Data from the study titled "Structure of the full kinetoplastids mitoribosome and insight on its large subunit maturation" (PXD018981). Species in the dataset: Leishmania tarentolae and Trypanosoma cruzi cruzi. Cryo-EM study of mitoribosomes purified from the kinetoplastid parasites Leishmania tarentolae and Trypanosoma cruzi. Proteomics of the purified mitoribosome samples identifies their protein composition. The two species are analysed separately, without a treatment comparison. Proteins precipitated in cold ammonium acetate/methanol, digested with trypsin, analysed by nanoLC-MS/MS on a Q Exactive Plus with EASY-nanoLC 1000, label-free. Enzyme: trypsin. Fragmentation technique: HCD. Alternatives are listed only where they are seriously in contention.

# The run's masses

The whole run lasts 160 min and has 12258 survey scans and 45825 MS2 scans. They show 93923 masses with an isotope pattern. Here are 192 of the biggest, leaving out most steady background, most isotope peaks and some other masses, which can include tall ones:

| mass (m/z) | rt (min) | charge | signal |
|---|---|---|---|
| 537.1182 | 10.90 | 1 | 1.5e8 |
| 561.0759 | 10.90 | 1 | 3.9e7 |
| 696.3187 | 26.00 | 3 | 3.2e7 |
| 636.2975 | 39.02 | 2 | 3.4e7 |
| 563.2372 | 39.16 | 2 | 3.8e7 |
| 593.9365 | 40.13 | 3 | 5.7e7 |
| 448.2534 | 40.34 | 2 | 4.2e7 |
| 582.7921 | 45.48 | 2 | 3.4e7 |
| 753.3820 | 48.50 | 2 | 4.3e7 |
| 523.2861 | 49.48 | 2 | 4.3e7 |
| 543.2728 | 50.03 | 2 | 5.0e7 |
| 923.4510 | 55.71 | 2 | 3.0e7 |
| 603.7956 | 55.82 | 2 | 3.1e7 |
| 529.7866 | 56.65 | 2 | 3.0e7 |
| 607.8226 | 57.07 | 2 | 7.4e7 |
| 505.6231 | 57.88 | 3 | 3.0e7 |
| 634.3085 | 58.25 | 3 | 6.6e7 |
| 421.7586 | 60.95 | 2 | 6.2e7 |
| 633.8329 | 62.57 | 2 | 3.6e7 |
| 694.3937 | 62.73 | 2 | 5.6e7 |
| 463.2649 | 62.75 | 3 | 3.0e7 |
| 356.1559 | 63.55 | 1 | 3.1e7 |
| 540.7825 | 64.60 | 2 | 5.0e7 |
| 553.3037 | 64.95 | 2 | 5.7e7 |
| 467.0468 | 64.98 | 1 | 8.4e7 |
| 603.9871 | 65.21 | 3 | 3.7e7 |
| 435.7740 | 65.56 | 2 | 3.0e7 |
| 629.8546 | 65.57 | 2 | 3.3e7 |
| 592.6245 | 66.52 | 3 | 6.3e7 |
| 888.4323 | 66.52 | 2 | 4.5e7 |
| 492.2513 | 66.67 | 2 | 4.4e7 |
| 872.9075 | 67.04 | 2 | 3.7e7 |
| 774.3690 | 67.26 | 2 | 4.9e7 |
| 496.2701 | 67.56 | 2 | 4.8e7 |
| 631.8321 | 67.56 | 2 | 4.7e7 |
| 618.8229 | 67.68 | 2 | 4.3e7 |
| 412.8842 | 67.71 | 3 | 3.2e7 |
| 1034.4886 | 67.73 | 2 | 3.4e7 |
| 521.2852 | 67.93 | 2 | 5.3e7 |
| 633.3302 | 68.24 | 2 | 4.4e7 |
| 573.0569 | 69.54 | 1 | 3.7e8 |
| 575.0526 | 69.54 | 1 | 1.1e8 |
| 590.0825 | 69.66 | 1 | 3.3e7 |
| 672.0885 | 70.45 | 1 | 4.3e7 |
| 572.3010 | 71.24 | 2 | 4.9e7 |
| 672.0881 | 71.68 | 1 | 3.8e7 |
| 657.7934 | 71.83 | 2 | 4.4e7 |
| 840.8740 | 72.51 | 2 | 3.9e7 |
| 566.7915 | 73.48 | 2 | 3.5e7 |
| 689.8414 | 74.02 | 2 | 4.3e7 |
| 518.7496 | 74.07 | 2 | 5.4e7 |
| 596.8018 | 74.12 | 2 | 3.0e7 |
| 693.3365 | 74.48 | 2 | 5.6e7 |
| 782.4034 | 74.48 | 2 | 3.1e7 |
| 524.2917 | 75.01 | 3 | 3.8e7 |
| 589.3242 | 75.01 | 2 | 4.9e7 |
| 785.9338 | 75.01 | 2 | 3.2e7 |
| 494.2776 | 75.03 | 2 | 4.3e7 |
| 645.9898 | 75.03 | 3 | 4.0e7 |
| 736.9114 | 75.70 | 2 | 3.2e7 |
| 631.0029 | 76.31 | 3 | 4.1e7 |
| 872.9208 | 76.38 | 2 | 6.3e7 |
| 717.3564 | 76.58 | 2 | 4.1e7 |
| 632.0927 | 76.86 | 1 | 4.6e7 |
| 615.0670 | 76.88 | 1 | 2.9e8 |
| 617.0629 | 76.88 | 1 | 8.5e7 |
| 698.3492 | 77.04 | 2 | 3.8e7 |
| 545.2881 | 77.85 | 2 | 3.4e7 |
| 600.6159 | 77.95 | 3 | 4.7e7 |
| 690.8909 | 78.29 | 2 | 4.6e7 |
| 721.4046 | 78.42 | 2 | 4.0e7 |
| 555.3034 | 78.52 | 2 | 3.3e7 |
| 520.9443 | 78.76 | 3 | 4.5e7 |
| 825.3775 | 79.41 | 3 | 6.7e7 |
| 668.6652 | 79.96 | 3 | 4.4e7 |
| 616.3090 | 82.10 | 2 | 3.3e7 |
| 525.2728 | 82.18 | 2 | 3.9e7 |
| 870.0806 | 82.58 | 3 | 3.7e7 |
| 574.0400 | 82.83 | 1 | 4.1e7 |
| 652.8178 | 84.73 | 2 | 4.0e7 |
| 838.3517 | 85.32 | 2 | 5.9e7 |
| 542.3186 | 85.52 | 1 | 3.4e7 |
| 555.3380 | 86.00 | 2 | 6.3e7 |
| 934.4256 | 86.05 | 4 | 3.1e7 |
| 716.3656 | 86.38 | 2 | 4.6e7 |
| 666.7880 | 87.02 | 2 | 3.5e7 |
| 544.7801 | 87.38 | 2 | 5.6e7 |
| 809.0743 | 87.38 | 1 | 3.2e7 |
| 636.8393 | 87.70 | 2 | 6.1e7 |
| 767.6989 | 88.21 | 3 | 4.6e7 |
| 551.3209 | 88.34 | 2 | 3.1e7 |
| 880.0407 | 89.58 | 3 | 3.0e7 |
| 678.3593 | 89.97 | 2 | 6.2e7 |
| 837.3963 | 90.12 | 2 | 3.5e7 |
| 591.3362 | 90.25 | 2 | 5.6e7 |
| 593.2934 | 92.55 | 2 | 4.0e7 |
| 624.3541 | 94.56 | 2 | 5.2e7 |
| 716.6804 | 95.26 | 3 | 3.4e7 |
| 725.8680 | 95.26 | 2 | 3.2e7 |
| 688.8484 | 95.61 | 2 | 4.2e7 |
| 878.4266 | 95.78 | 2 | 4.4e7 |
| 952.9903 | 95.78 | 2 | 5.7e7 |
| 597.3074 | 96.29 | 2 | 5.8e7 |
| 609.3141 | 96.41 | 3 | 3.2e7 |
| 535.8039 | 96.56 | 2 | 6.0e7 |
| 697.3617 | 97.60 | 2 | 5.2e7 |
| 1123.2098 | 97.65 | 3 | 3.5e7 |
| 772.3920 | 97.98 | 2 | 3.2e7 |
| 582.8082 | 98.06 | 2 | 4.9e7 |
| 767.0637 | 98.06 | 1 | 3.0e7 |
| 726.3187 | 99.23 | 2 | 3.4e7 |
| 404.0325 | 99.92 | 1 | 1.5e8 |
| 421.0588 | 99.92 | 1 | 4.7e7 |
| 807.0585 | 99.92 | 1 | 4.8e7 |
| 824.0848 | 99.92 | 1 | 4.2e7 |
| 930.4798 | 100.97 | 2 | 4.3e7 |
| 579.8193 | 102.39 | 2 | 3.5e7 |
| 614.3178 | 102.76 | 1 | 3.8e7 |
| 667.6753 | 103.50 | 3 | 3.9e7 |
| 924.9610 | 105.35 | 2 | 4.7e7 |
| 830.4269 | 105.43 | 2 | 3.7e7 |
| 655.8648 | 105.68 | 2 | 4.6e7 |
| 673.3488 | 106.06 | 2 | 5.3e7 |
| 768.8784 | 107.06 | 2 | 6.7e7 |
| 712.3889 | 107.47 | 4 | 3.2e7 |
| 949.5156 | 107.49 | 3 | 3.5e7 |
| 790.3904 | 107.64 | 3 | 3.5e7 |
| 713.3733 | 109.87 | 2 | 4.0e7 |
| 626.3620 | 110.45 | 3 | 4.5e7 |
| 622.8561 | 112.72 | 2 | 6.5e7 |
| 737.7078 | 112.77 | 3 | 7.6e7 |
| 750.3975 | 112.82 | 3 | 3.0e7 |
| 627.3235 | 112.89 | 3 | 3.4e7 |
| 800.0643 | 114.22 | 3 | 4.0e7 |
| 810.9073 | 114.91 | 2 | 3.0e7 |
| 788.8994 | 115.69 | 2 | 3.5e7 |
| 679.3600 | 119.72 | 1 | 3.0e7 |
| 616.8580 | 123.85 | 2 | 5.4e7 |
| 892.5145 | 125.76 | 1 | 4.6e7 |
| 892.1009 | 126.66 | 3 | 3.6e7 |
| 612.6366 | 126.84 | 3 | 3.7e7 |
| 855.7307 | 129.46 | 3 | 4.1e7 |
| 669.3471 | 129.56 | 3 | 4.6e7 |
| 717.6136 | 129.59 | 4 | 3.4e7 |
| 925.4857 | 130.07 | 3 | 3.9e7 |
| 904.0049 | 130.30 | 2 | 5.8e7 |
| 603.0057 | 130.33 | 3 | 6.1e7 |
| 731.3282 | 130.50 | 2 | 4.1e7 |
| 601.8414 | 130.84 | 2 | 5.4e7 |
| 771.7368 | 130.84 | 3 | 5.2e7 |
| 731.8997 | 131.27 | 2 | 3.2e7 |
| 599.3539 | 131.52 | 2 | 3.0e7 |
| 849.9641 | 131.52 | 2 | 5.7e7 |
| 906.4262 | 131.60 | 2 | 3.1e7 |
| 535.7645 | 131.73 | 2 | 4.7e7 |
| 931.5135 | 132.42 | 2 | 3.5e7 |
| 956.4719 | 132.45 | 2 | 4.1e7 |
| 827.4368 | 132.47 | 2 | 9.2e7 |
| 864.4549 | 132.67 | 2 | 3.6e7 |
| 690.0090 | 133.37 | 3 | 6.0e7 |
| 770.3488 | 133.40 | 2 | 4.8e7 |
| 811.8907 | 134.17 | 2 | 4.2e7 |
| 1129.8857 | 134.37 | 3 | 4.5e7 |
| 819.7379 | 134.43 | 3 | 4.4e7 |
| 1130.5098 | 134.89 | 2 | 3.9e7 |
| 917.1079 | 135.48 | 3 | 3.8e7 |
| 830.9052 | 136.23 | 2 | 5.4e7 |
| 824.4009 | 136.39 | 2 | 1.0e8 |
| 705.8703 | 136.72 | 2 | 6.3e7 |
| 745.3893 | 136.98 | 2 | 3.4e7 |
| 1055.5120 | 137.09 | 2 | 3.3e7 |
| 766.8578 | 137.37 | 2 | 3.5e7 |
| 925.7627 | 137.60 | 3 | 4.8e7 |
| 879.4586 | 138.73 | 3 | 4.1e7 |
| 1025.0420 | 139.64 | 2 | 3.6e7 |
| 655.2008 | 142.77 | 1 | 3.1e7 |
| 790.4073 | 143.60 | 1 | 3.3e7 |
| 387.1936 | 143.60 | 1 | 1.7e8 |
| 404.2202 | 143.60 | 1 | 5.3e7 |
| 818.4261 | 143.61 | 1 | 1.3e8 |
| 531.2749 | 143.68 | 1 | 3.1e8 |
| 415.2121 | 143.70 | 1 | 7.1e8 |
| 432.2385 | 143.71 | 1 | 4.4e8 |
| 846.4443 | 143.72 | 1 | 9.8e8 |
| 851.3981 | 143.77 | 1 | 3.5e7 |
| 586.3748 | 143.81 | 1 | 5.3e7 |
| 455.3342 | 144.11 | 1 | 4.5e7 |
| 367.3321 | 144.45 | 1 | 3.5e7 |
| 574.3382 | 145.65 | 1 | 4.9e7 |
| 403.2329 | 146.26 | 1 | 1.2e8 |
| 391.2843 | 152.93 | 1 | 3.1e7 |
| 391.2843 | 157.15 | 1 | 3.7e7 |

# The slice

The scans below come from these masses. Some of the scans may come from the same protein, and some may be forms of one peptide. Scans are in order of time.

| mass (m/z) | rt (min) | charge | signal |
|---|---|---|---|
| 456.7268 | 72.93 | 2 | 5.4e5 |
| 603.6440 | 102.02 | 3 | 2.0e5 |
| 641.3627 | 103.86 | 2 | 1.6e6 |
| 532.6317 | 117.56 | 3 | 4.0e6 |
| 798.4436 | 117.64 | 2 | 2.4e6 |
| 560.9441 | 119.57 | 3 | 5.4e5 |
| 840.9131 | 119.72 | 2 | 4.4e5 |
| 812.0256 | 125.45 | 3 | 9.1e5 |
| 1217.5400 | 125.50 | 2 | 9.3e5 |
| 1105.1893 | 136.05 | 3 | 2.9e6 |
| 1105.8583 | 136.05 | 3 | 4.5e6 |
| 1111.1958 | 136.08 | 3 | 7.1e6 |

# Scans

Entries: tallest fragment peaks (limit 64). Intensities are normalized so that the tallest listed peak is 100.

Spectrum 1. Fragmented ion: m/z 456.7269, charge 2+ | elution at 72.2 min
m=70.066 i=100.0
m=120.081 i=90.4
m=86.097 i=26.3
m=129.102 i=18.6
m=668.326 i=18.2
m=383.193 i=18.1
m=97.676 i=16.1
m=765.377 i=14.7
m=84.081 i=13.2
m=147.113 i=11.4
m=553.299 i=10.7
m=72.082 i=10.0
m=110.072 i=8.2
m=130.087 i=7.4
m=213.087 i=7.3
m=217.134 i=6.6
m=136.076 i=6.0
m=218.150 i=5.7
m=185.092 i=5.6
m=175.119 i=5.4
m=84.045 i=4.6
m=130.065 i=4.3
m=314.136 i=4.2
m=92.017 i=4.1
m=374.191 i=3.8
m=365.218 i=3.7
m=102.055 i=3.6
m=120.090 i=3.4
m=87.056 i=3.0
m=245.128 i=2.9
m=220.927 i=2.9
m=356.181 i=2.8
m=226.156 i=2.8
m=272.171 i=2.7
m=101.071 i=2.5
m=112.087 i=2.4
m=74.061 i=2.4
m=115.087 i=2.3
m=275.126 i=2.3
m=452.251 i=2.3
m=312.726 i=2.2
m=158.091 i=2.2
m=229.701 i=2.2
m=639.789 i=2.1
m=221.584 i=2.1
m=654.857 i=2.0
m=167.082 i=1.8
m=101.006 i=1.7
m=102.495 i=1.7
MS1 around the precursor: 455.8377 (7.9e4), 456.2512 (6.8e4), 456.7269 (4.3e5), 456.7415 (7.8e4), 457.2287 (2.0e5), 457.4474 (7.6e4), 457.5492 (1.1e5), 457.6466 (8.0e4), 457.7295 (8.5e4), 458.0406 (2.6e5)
Assigned peaks:
m/z 147.11: y1
m/z 218.15: y2
m/z 365.22: y3
m/z 452.25: y4
m/z 553.30: y5
m/z 668.33: y6
m/z 765.38: y7
m/z 383.19: y7^2
m/z 245.13: b2
m/z 129.10: y1-H2O
m/z 130.09: y1-NH3
m/z 374.19: y7-H2O^2
m/z 217.13: a2
m/z 185.09: int(PD-CO)
m/z 213.09: int(PD)
m/z 314.14: int(PDT)
m/z 70.07: imm. P
m/z 74.06: imm. T
m/z 84.08: imm. K-NH3
m/z 120.08: imm. F
What it could be:
#1 FPDTSFAK | 99%

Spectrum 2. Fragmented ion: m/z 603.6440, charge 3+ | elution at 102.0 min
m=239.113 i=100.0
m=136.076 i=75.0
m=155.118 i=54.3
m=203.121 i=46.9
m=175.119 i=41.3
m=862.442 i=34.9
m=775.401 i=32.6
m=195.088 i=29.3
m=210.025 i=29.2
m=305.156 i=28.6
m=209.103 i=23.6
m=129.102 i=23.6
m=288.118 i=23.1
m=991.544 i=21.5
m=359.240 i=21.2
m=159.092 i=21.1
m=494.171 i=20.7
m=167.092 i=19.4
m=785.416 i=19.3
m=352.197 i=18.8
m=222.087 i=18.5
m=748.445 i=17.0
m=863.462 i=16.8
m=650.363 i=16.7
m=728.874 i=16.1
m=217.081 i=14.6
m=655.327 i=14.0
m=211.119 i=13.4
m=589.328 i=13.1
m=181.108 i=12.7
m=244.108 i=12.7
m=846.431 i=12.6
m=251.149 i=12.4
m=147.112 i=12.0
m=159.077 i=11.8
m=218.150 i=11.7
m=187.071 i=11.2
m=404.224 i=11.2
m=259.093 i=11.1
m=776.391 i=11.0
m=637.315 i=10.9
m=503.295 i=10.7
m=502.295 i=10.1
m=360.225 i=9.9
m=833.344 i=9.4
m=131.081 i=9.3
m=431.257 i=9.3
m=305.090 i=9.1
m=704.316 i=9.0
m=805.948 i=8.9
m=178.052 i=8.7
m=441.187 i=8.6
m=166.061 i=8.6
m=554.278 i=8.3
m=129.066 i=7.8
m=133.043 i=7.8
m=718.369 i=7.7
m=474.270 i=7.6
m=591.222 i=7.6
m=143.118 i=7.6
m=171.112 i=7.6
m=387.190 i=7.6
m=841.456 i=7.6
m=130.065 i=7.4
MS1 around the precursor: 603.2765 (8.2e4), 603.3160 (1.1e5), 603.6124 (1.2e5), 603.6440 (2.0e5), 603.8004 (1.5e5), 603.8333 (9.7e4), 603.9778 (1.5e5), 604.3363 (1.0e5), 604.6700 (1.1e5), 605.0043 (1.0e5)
Assigned peaks:
m/z 147.11: y1
m/z 748.45: y6
m/z 863.46: y7
m/z 991.54: y9
m/z 209.10: b2
m/z 441.19: b4
m/z 554.28: b5
m/z 655.33: b6
m/z 129.10: y1-H2O
m/z 846.43: y7-NH3
m/z 637.32: b6-H2O
m/z 181.11: a2
m/z 136.08: imm. Y
What it could be:
#1 HAMTITYGADGFQLRK | 99%
Likely interfering peptide: WGTPDFVTGAR, charge 2, m/z 603.80; its peaks: y1 175.12, b2 244.11, y4 404.22, y5 503.30, y6 650.36, y8 862.44

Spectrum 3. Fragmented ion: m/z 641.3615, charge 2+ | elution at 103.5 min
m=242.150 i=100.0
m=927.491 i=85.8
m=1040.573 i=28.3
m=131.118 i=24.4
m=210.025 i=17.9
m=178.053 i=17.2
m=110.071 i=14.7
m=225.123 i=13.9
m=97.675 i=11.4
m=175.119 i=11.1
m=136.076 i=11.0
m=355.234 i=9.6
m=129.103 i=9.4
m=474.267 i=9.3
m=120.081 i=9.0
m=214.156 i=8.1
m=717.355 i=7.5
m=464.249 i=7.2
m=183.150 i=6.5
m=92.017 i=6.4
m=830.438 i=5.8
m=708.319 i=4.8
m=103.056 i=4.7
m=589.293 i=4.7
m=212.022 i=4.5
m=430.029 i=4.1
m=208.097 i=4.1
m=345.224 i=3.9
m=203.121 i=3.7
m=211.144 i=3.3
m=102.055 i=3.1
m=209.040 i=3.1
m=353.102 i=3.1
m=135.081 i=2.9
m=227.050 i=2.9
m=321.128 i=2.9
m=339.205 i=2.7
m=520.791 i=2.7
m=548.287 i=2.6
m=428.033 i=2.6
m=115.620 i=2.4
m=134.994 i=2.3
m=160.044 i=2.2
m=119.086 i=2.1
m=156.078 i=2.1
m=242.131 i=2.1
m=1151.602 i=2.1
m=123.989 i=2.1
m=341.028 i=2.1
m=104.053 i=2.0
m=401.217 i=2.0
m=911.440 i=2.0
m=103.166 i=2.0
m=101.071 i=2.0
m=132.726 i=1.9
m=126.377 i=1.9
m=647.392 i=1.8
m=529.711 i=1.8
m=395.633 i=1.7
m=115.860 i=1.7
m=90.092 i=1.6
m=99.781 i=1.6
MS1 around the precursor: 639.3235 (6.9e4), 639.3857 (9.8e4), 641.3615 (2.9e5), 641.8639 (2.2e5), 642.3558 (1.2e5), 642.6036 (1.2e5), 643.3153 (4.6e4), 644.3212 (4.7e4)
Assigned peaks:
m/z 175.12: y1
m/z 345.22: y3
m/z 474.27: y4
m/z 589.29: y5
m/z 717.36: y6
m/z 830.44: y7
m/z 927.49: y8
m/z 464.25: y8^2
m/z 1040.57: y9
m/z 520.79: y9^2
m/z 242.15: b2
m/z 355.23: b3
m/z 1151.60: y10-NH3
m/z 225.12: b2-NH3
m/z 214.16: a2
m/z 183.15: int(LP-CO)
m/z 211.14: int(LP)
m/z 339.21: int(QLP)
m/z 101.07: imm. Q
m/z 102.06: imm. E
What it could be:
#1 IQLPLQDEGLR | 99%

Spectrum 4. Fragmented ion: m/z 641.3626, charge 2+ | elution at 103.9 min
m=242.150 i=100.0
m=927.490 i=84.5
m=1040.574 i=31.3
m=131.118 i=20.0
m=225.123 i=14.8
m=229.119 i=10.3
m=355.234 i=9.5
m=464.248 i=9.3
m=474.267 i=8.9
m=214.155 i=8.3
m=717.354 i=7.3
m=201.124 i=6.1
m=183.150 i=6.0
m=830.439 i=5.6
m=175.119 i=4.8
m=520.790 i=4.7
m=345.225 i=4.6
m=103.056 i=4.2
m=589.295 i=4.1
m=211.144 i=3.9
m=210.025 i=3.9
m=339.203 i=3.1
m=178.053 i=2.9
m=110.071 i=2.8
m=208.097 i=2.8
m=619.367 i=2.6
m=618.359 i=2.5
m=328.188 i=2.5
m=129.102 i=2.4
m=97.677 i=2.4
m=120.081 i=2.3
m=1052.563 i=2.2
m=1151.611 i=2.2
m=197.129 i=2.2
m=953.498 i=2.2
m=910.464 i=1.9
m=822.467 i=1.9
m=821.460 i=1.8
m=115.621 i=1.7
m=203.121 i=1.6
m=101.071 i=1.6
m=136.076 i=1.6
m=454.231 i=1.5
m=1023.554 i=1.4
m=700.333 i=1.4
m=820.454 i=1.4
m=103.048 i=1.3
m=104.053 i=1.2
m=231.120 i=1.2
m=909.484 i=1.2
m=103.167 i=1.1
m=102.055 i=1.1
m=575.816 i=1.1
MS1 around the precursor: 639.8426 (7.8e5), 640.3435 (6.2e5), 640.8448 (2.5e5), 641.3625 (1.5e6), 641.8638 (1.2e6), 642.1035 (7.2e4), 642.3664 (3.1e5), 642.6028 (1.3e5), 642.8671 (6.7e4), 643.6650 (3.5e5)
Same precursor as scan 3 and at about the same time. Shared peaks include that scan's y4, y5, y6, y7, y8, y8^2, y9 and y9^2.
Assigned peaks:
m/z 175.12: y1
m/z 345.23: y3
m/z 474.27: y4
m/z 589.30: y5
m/z 717.35: y6
m/z 830.44: y7
m/z 927.49: y8
m/z 464.25: y8^2
m/z 1040.57: y9
m/z 520.79: y9^2
m/z 242.15: b2
m/z 355.23: b3
m/z 700.33: y6-NH3
m/z 909.48: y8-H2O
m/z 910.46: y8-NH3
m/z 1023.55: y9-NH3
m/z 1151.61: y10-NH3
m/z 575.82: y10-H2O^2
m/z 225.12: b2-NH3
m/z 214.16: a2
m/z 183.15: int(LP-CO)
m/z 211.14: int(LP)
m/z 339.20: int(QLP)
m/z 454.23: int(PLQD)
m/z 101.07: imm. Q
m/z 102.06: imm. E
What it could be:
#1 IQLPLQDEGLR | 99%

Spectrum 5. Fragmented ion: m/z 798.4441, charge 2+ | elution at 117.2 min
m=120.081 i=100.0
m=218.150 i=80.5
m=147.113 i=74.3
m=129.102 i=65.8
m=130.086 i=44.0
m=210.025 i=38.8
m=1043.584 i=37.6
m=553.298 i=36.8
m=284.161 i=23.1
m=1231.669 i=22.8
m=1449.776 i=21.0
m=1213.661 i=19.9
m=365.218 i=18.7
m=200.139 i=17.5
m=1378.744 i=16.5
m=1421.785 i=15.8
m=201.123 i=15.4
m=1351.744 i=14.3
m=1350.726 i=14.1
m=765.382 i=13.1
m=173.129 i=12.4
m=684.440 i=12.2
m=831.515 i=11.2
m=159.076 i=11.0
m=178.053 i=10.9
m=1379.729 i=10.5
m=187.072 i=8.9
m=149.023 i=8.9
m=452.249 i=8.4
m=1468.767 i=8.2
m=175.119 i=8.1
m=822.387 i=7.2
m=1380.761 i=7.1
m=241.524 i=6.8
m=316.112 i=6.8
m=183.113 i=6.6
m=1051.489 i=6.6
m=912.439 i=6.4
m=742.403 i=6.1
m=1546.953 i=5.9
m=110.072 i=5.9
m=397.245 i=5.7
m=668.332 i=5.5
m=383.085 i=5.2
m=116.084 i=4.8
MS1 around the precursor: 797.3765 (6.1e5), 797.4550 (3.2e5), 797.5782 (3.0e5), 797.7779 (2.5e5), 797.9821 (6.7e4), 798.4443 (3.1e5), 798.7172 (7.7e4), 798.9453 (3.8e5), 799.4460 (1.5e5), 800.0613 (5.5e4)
Compared with scan 1, the neutral mass is about 683.43 Da heavier. Shared peaks include that scan's y1, y2, y3, y4, y5, y6 and y7.
Assigned peaks:
m/z 147.11: y1
m/z 218.15: y2
m/z 365.22: y3
m/z 452.25: y4
m/z 553.30: y5
m/z 668.33: y6
m/z 765.38: y7
m/z 912.44: y8
m/z 201.12: b2
m/z 684.44: b6
m/z 831.52: b7
m/z 1043.58: b9
m/z 1231.67: b11
m/z 1378.74: b12
m/z 1449.78: b13
m/z 129.10: y1-H2O
m/z 130.09: y1-NH3
m/z 200.14: y2-H2O
m/z 183.11: b2-H2O
m/z 284.16: b3-H2O
m/z 397.25: b4-H2O
m/z 1213.66: b11-H2O
m/z 173.13: a2
m/z 1421.79: a13
m/z 120.08: imm. F
What it could be:
#1 LSTLLRFPDTSFAK | 99%

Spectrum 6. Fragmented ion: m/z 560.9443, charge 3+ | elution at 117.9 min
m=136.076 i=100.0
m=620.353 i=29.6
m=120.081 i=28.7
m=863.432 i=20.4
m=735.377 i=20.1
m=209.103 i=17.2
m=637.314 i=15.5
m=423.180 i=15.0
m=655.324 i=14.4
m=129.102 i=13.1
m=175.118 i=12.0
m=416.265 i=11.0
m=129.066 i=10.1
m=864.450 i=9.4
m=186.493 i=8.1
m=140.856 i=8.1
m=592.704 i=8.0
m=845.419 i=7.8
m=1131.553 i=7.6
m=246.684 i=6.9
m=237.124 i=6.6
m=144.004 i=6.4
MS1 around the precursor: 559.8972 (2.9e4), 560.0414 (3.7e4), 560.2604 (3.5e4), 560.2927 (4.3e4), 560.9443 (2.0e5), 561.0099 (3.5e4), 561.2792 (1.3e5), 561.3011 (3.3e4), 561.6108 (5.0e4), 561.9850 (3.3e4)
Compared with scan 2, this peptide measures about 128.10 Da lighter. Recurring here: that scan's b2 and b6. Moved by the same mass: scan 2's y6 to 620.35 (y5 here), y7 to 735.38 (y6 here), y9 to 863.43 (y8 here).
Assigned peaks:
m/z 175.12: y1
m/z 416.27: y3
m/z 620.35: y5
m/z 735.38: y6
m/z 863.43: y8
m/z 209.10: b2
m/z 655.32: b6
m/z 845.42: y8-H2O
m/z 423.18: b4-H2O
m/z 637.31: b6-H2O
m/z 129.07: int(GA)
m/z 120.08: imm. F
m/z 136.08: imm. Y
What it could be:
#1 HAMTITYGADGFQLR | 99%

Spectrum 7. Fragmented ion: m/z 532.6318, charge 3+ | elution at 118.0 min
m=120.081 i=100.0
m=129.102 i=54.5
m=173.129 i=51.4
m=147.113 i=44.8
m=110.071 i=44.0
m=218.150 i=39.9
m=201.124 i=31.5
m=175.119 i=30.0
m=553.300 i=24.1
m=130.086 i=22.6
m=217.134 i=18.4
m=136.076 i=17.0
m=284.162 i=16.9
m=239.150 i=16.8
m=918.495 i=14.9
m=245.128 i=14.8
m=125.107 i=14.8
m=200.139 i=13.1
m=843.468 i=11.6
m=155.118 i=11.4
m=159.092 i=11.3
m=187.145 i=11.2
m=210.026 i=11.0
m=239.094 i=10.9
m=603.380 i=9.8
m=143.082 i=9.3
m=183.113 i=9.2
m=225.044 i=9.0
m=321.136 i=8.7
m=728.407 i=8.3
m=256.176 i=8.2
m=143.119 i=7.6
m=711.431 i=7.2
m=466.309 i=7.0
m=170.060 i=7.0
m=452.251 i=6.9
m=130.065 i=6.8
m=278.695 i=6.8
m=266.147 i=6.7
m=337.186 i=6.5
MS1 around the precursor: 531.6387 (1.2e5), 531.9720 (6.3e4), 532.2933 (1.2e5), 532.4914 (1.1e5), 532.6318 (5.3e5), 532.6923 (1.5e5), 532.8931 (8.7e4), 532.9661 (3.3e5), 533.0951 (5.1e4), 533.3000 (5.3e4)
Same neutral mass as scan 5, in a different charge state. Recurring here: scan 5's b2, y1, y2, y4 and y5.
Assigned peaks:
m/z 147.11: y1
m/z 218.15: y2
m/z 183.11: y3^2
m/z 452.25: y4
m/z 553.30: y5
m/z 201.12: b2
m/z 129.10: y1-H2O
m/z 130.09: y1-NH3
m/z 200.14: y2-H2O
m/z 284.16: b3-H2O
m/z 173.13: a2
m/z 217.13: int(FP-CO)
m/z 245.13: int(FP)
m/z 120.08: imm. F
What it could be:
#1 LSTLLRFPDTSFAK | 90%

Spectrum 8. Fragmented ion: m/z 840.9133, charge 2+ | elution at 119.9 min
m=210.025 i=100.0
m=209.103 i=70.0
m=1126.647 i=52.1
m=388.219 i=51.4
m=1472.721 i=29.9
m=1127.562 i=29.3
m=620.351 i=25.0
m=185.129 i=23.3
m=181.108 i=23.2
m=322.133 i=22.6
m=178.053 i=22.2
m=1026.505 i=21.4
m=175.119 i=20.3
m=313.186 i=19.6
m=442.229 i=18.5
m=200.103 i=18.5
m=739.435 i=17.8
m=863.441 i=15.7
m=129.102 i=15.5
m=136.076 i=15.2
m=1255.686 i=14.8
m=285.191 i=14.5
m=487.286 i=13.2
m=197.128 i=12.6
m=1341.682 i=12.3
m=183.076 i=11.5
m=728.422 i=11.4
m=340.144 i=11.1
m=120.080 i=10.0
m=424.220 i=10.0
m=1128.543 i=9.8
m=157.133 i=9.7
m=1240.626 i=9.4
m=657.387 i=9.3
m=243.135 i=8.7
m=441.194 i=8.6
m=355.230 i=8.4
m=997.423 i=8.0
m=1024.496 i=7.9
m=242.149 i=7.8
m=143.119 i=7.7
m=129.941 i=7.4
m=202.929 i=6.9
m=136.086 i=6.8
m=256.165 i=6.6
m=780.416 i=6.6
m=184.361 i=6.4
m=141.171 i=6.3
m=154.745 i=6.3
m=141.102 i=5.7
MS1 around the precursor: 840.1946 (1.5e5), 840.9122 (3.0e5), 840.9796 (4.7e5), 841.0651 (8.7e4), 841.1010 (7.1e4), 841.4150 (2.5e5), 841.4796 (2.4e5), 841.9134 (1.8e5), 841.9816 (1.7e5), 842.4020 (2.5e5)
Same neutral mass as scan 6, at another charge, but 2 min later. Recurring here: that scan's b2, y1, y5 and y8.
Assigned peaks:
m/z 175.12: y1
m/z 620.35: y5
m/z 863.44: y8
m/z 1026.51: y9
m/z 1127.56: y10
m/z 1240.63: y11
m/z 1341.68: y12
m/z 1472.72: y13
m/z 209.10: b2
m/z 340.14: b3
m/z 441.19: b4
m/z 322.13: b3-H2O
m/z 181.11: a2
m/z 120.08: imm. F
m/z 136.08: imm. Y
What it could be:
#1 HAMTITYGADGFQLR | 99%
Likely interfering peptide: IAAGLEPSTLAGIVPSGK, charge 2, m/z 840.98; its peaks: b2 185.13, b3 256.17, b4 313.19, y4 388.22, y5 487.29, y12 1126.65, y13 1255.69

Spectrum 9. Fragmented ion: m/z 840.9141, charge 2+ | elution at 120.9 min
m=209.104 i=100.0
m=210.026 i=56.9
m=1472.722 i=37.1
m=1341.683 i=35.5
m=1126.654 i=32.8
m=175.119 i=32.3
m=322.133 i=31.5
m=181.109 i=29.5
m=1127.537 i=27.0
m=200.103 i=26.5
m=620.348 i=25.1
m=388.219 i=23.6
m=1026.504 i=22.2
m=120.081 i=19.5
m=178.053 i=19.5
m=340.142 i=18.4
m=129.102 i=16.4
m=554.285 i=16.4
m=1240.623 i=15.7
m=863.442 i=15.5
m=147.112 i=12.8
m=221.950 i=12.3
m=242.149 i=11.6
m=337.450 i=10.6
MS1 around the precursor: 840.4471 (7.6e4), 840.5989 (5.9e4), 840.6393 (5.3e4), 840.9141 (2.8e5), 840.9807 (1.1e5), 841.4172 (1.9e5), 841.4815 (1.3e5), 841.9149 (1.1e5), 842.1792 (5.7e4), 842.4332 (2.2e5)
The same precursor as scan 8. Recurring here: scan 8's y1, y5, y8, y9, y10, y11, y12 and y13.
Assigned peaks:
m/z 175.12: y1
m/z 620.35: y5
m/z 863.44: y8
m/z 1026.50: y9
m/z 1127.54: y10
m/z 1240.62: y11
m/z 1341.68: y12
m/z 1472.72: y13
m/z 209.10: b2
m/z 340.14: b3
m/z 554.29: b5
m/z 322.13: b3-H2O
m/z 181.11: a2
m/z 242.15: int(QL)
m/z 120.08: imm. F
What it could be:
#1 HAMTITYGADGFQLR | 98%

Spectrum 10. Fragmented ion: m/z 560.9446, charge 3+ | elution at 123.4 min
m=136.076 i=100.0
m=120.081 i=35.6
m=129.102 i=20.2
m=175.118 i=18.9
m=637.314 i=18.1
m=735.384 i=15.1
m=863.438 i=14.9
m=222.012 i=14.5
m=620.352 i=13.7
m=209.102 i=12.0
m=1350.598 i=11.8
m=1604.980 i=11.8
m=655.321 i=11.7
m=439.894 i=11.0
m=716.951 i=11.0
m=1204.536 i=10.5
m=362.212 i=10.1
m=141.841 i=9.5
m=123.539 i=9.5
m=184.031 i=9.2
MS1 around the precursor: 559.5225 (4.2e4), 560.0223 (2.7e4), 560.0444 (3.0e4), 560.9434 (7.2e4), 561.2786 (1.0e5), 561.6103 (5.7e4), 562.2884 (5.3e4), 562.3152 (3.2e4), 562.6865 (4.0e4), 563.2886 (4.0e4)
The same neutral mass as scan 8, at another charge, but 4 min later. The peaks in common include that scan's b2, y1, y5 and y8.
Assigned peaks:
m/z 175.12: y1
m/z 620.35: y5
m/z 735.38: y6
m/z 863.44: y8
m/z 209.10: b2
m/z 655.32: b6
m/z 637.31: b6-H2O
m/z 120.08: imm. F
m/z 136.08: imm. Y
What it could be:
#1 HAMTITYGADGFQLR | 90%

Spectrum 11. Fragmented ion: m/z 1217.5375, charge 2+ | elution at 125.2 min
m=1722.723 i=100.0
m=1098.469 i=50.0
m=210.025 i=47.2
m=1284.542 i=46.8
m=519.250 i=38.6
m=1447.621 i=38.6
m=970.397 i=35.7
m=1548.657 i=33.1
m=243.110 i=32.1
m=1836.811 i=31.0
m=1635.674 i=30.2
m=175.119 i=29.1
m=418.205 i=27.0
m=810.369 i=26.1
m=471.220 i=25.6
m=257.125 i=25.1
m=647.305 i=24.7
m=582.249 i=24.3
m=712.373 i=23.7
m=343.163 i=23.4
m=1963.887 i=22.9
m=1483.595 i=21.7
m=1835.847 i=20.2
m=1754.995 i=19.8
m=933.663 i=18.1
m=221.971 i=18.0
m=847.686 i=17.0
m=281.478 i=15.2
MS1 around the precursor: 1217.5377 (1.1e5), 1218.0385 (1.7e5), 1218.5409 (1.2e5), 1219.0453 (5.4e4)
Assigned peaks:
m/z 175.12: y1
m/z 418.21: y3
m/z 519.25: y4
m/z 647.31: y5
m/z 810.37: y6
m/z 970.40: y7
m/z 1098.47: y8
m/z 1284.54: y9
m/z 1447.62: y10
m/z 1548.66: y11
m/z 1635.67: y12
m/z 1722.72: y13
m/z 1963.89: y15
m/z 343.16: b3
m/z 471.22: b4
m/z 712.37: b6
m/z 582.25: b5-NH3
m/z 243.11: int(NQ)
m/z 257.13: int(QQ)
What it could be:
#1 DLNQQLSSTYWQC[+57.0215]YQTNER | 99%

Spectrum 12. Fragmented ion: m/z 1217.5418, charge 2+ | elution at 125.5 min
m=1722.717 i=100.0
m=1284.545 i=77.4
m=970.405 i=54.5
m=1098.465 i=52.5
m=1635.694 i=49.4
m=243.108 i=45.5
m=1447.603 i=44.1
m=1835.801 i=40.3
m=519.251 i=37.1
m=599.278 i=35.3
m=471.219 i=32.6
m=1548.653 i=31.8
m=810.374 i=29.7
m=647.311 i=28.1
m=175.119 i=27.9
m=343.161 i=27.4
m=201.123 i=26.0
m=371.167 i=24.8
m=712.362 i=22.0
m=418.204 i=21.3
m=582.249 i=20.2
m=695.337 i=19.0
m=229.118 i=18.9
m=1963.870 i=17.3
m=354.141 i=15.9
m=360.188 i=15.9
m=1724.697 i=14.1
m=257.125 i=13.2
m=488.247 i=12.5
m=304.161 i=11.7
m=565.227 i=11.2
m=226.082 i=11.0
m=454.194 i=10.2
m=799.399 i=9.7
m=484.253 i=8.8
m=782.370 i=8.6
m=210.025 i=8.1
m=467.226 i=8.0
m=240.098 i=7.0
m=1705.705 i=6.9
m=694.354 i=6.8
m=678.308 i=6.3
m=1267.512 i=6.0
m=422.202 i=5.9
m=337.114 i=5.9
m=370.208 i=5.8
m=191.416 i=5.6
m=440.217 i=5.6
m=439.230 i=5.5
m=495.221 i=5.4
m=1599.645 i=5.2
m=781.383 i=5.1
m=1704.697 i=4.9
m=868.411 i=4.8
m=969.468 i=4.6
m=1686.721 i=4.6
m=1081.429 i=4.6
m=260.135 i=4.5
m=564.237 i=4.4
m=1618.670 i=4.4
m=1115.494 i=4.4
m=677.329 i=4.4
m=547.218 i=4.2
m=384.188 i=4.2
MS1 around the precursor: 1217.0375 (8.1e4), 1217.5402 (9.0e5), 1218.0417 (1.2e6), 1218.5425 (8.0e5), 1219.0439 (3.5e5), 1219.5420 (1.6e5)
Same precursor as scan 11 and at about the same time. Shared peaks include scan 11's y7, y8, y9, y10, y11, y12, y13 and y15.
Assigned peaks:
m/z 175.12: y1
m/z 304.16: y2
m/z 418.20: y3
m/z 519.25: y4
m/z 647.31: y5
m/z 810.37: y6
m/z 970.41: y7
m/z 1098.47: y8
m/z 1284.55: y9
m/z 1447.60: y10
m/z 1548.65: y11
m/z 1635.69: y12
m/z 1722.72: y13
m/z 1835.80: y14
m/z 1963.87: y15
m/z 229.12: b2
m/z 343.16: b3
m/z 471.22: b4
m/z 599.28: b5
m/z 712.36: b6
m/z 799.40: b7
m/z 1081.43: y8-NH3
m/z 1267.51: y9-NH3
m/z 1618.67: y12-NH3
m/z 1704.70: y13-H2O
m/z 1705.71: y13-NH3
m/z 454.19: b4-NH3
m/z 582.25: b5-NH3
m/z 694.35: b6-H2O
m/z 695.34: b6-NH3
m/z 781.38: b7-H2O
m/z 782.37: b7-NH3
m/z 868.41: b8-H2O
m/z 969.47: b9-H2O
m/z 201.12: a2
m/z 243.11: int(NQ)
m/z 257.13: int(QQ)
m/z 370.21: int(QQL)
m/z 371.17: int(NQQ)
m/z 484.25: int(LNQQ)
What it could be:
#1 DLNQQLSSTYWQC[+57.0215]YQTNER | 99%

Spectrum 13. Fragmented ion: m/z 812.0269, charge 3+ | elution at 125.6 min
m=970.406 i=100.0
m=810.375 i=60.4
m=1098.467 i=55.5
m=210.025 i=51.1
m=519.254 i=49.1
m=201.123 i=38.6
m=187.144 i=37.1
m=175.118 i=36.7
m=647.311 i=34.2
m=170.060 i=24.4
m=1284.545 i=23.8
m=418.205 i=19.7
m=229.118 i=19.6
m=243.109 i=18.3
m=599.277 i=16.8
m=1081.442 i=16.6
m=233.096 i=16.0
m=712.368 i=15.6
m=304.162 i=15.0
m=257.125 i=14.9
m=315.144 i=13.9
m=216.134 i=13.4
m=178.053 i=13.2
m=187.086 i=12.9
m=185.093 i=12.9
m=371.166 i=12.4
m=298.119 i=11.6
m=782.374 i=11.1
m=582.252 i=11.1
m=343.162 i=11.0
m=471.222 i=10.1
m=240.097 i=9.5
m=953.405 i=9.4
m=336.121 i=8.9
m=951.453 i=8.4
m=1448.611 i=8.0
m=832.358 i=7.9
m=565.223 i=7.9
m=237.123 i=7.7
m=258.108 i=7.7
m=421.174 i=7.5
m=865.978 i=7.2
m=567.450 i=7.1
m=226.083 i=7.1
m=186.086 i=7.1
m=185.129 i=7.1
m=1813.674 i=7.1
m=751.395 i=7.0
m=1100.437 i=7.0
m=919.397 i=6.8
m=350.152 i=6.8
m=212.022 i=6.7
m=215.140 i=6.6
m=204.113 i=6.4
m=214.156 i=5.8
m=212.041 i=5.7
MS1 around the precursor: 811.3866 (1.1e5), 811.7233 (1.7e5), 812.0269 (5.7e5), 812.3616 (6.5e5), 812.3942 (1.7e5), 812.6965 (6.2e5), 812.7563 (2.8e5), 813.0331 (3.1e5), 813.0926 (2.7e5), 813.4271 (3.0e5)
The same neutral mass as scan 11, in a different charge state and at about the same time. Recurring here: scan 11's y1, y3, y4, y5, y6, y7, y8 and y9.
Assigned peaks:
m/z 175.12: y1
m/z 304.16: y2
m/z 418.21: y3
m/z 519.25: y4
m/z 647.31: y5
m/z 810.38: y6
m/z 970.41: y7
m/z 1098.47: y8
m/z 1284.55: y9
m/z 229.12: b2
m/z 343.16: b3
m/z 471.22: b4
m/z 599.28: b5
m/z 712.37: b6
m/z 1081.44: y8-NH3
m/z 582.25: b5-NH3
m/z 782.37: b7-NH3
m/z 201.12: a2
m/z 243.11: int(NQ)
m/z 257.13: int(QQ)
m/z 315.14: int(WQ)
m/z 350.15: int(YW)
m/z 371.17: int(NQQ)
What it could be:
#1 DLNQQLSSTYWQC[+57.0215]YQTNER | 99%

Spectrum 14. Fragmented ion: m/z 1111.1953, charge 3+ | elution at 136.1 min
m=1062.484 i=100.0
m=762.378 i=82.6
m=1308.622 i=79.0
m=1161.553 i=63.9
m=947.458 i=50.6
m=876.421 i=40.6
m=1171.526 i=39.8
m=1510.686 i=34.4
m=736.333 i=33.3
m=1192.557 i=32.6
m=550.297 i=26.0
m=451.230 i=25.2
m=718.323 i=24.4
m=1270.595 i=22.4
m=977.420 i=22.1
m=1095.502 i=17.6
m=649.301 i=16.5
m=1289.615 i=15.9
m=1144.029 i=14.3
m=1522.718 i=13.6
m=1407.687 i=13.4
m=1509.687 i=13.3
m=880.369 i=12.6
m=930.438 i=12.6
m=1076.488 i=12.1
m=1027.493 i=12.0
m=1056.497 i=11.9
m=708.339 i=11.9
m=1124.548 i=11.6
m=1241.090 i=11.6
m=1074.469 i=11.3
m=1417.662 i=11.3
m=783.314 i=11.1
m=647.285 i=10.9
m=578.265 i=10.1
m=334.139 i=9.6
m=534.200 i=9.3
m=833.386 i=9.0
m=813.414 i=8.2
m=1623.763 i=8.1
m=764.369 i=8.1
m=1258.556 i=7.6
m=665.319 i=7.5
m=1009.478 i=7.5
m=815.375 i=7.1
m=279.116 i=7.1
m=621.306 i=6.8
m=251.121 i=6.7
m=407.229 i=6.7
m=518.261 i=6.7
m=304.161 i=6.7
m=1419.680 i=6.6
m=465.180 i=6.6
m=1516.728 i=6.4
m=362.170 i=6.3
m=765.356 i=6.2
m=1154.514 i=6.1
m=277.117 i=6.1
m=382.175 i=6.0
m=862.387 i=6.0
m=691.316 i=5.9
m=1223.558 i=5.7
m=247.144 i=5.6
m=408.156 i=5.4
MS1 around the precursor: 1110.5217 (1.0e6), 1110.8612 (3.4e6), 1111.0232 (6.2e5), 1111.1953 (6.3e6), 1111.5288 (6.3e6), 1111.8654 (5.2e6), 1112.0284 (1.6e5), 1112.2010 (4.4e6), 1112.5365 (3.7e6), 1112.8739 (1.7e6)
Assigned peaks:
m/z 304.16: y2
m/z 451.23: y3
m/z 550.30: y4
m/z 665.32: y5
m/z 762.38: y6
m/z 876.42: y7
m/z 947.46: y8
m/z 1062.48: y9
m/z 1161.55: y10
m/z 1308.62: y11
m/z 1407.69: y12
m/z 1522.72: y13
m/z 1095.50: y19^2
m/z 1144.03: y20^2
m/z 1192.56: y21^2
m/z 279.12: b2
m/z 408.16: b3
m/z 465.18: b4
m/z 578.27: b5
m/z 649.30: b6
m/z 736.33: b7
m/z 833.39: b8
m/z 930.44: y8-NH3
m/z 718.32: b7-H2O
m/z 815.38: b8-H2O
m/z 251.12: a2
m/z 621.31: a6
m/z 708.34: a7
m/z 247.14: int(VF)
m/z 277.12: int(FE)
m/z 334.14: int(FEG)
m/z 362.17: int(DVF)
What it could be:
#1 MFEGLASPP[+15.9949]PPPPTENEDVFVDANPDVFER via the M+2 peak | 60%
#2 MFEGLASPPP[+15.9949]PPPTENEDVFVDANPDVFER via the M+2 peak | 10%
#3 MFEGLASP[+15.9949]PPPPPTENEDVFVDANPDVFER via the M+2 peak | 5%
#4 MFEGLASPPPP[+15.9949]PPTENEDVFVDANPDVFER via the M+2 peak | 5%
The site of the modification is ambiguous.

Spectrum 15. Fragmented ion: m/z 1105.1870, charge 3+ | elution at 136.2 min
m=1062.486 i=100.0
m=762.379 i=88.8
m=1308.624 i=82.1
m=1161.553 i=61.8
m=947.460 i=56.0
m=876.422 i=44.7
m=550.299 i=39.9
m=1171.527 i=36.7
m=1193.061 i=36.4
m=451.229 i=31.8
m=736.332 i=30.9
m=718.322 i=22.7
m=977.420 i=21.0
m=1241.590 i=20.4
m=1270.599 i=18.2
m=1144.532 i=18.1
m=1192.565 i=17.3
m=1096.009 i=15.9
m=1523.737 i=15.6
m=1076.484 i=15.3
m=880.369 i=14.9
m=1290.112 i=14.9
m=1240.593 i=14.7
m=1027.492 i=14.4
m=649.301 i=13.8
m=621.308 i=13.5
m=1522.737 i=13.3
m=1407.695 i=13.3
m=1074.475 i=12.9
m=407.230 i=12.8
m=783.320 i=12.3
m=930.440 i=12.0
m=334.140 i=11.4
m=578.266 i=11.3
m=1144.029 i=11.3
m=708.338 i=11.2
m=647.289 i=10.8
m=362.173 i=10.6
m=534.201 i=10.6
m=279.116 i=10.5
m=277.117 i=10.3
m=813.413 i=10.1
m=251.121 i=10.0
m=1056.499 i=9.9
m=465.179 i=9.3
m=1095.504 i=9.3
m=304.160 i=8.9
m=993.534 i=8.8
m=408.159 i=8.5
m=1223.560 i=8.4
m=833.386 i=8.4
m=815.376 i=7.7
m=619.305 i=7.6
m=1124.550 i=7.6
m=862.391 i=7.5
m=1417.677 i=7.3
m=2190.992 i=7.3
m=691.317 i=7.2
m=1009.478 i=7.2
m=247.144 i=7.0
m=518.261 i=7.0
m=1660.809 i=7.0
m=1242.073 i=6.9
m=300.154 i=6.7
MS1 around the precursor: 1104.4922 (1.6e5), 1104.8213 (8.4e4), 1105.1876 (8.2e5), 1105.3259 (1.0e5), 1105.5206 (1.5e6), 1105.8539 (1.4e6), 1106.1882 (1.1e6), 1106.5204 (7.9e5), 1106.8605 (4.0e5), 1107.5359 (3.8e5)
Assigned peaks:
m/z 304.16: y2
m/z 451.23: y3
m/z 550.30: y4
m/z 762.38: y6
m/z 876.42: y7
m/z 947.46: y8
m/z 1062.49: y9
m/z 1161.55: y10
m/z 1308.62: y11
m/z 1407.70: y12
m/z 1095.50: y19^2
m/z 1144.03: y20^2
m/z 1192.57: y21^2
m/z 279.12: b2
m/z 408.16: b3
m/z 465.18: b4
m/z 578.27: b5
m/z 649.30: b6
m/z 736.33: b7
m/z 833.39: b8
m/z 930.44: b9
m/z 1027.49: b10
m/z 1124.55: b11
m/z 1144.53: y10-NH3
m/z 718.32: b7-H2O
m/z 815.38: b8-H2O
m/z 1009.48: b10-H2O
m/z 251.12: a2
m/z 621.31: a6
m/z 708.34: a7
m/z 247.14: int(VF)
m/z 277.12: int(FE)
m/z 300.15: int(EGL)
m/z 334.14: int(FEG)
m/z 362.17: int(DVF)
m/z 619.31: int(PPPPTE)
m/z 1096.01: y19^2 M+1
m/z 1193.06: y21^2 M+1
What it could be:
#1 MFEGLASPPPPPPTENEDVFVDANPDVFER | 99%

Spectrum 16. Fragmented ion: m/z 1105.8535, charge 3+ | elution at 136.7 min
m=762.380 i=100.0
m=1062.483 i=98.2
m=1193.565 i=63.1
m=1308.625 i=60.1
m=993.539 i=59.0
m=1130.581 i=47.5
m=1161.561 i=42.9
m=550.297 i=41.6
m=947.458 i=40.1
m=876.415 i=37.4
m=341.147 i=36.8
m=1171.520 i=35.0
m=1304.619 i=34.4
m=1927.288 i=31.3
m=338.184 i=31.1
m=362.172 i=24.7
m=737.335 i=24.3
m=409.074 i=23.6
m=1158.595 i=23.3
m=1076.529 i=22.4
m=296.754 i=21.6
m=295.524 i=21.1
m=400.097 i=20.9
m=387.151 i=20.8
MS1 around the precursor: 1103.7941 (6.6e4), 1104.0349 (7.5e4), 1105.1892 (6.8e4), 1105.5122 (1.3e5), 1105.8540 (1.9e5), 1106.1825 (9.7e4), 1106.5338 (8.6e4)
Assigned peaks:
m/z 550.30: y4
m/z 762.38: y6
m/z 876.42: y7
m/z 947.46: y8
m/z 1062.48: y9
m/z 1161.56: y10
m/z 1308.63: y11
m/z 362.17: int(DVF)
What it could be:
#1 MFEGLASPPPPPPTENEDVFVDANPDVFER via the M+2 peak | 60%

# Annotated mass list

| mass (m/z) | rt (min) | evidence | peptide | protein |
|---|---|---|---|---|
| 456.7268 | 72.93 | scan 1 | FPDTSFAK | Potassium voltage-gated channel, putative (A0A640KG64) |
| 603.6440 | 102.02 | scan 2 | HAMTITYGADGFQLRK | Potassium voltage-gated channel, putative (A0A640KG64) |
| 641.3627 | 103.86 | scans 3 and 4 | IQLPLQDEGLR | Potassium voltage-gated channel, putative (A0A640KG64) |
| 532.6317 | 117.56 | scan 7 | LSTLLRFPDTSFAK | Potassium voltage-gated channel, putative (A0A640KG64) |
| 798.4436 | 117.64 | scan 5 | LSTLLRFPDTSFAK | Potassium voltage-gated channel, putative (A0A640KG64) |
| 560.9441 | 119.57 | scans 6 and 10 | HAMTITYGADGFQLR | Potassium voltage-gated channel, putative (A0A640KG64) |
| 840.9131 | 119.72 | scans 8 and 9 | HAMTITYGADGFQLR | Potassium voltage-gated channel, putative (A0A640KG64) |
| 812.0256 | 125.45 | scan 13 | DLNQQLSSTYWQC[+57.0215]YQTNER | Potassium voltage-gated channel, putative (A0A640KG64) |
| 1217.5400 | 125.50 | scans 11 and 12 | DLNQQLSSTYWQC[+57.0215]YQTNER | Potassium voltage-gated channel, putative (A0A640KG64) |
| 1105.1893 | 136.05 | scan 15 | MFEGLASPPPPPPTENEDVFVDANPDVFER | Potassium voltage-gated channel, putative (A0A640KG64) |
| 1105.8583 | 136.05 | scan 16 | MFEGLASPPPPPPTENEDVFVDANPDVFER via the M+2 peak (uncertain) | Potassium voltage-gated channel, putative (A0A640KG64), if the peptide is right |
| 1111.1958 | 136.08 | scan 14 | MFEGLASPP[+15.9949]PPPPTENEDVFVDANPDVFER via the M+2 peak (site uncertain) | Potassium voltage-gated channel, putative (A0A640KG64) |

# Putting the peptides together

- Scans 1, 2, 3, 4, 5, 6, 7, 8, 9, 10, 11, 12, 13, 14 and 15: 7 peptides of Potassium voltage-gated channel, putative (LtaPh_1915600, A0A640KG64). These scans cover residues 18-61, 71-81, 138-153 and 161-179 of its 300 residues. Scan 16 may belong here too.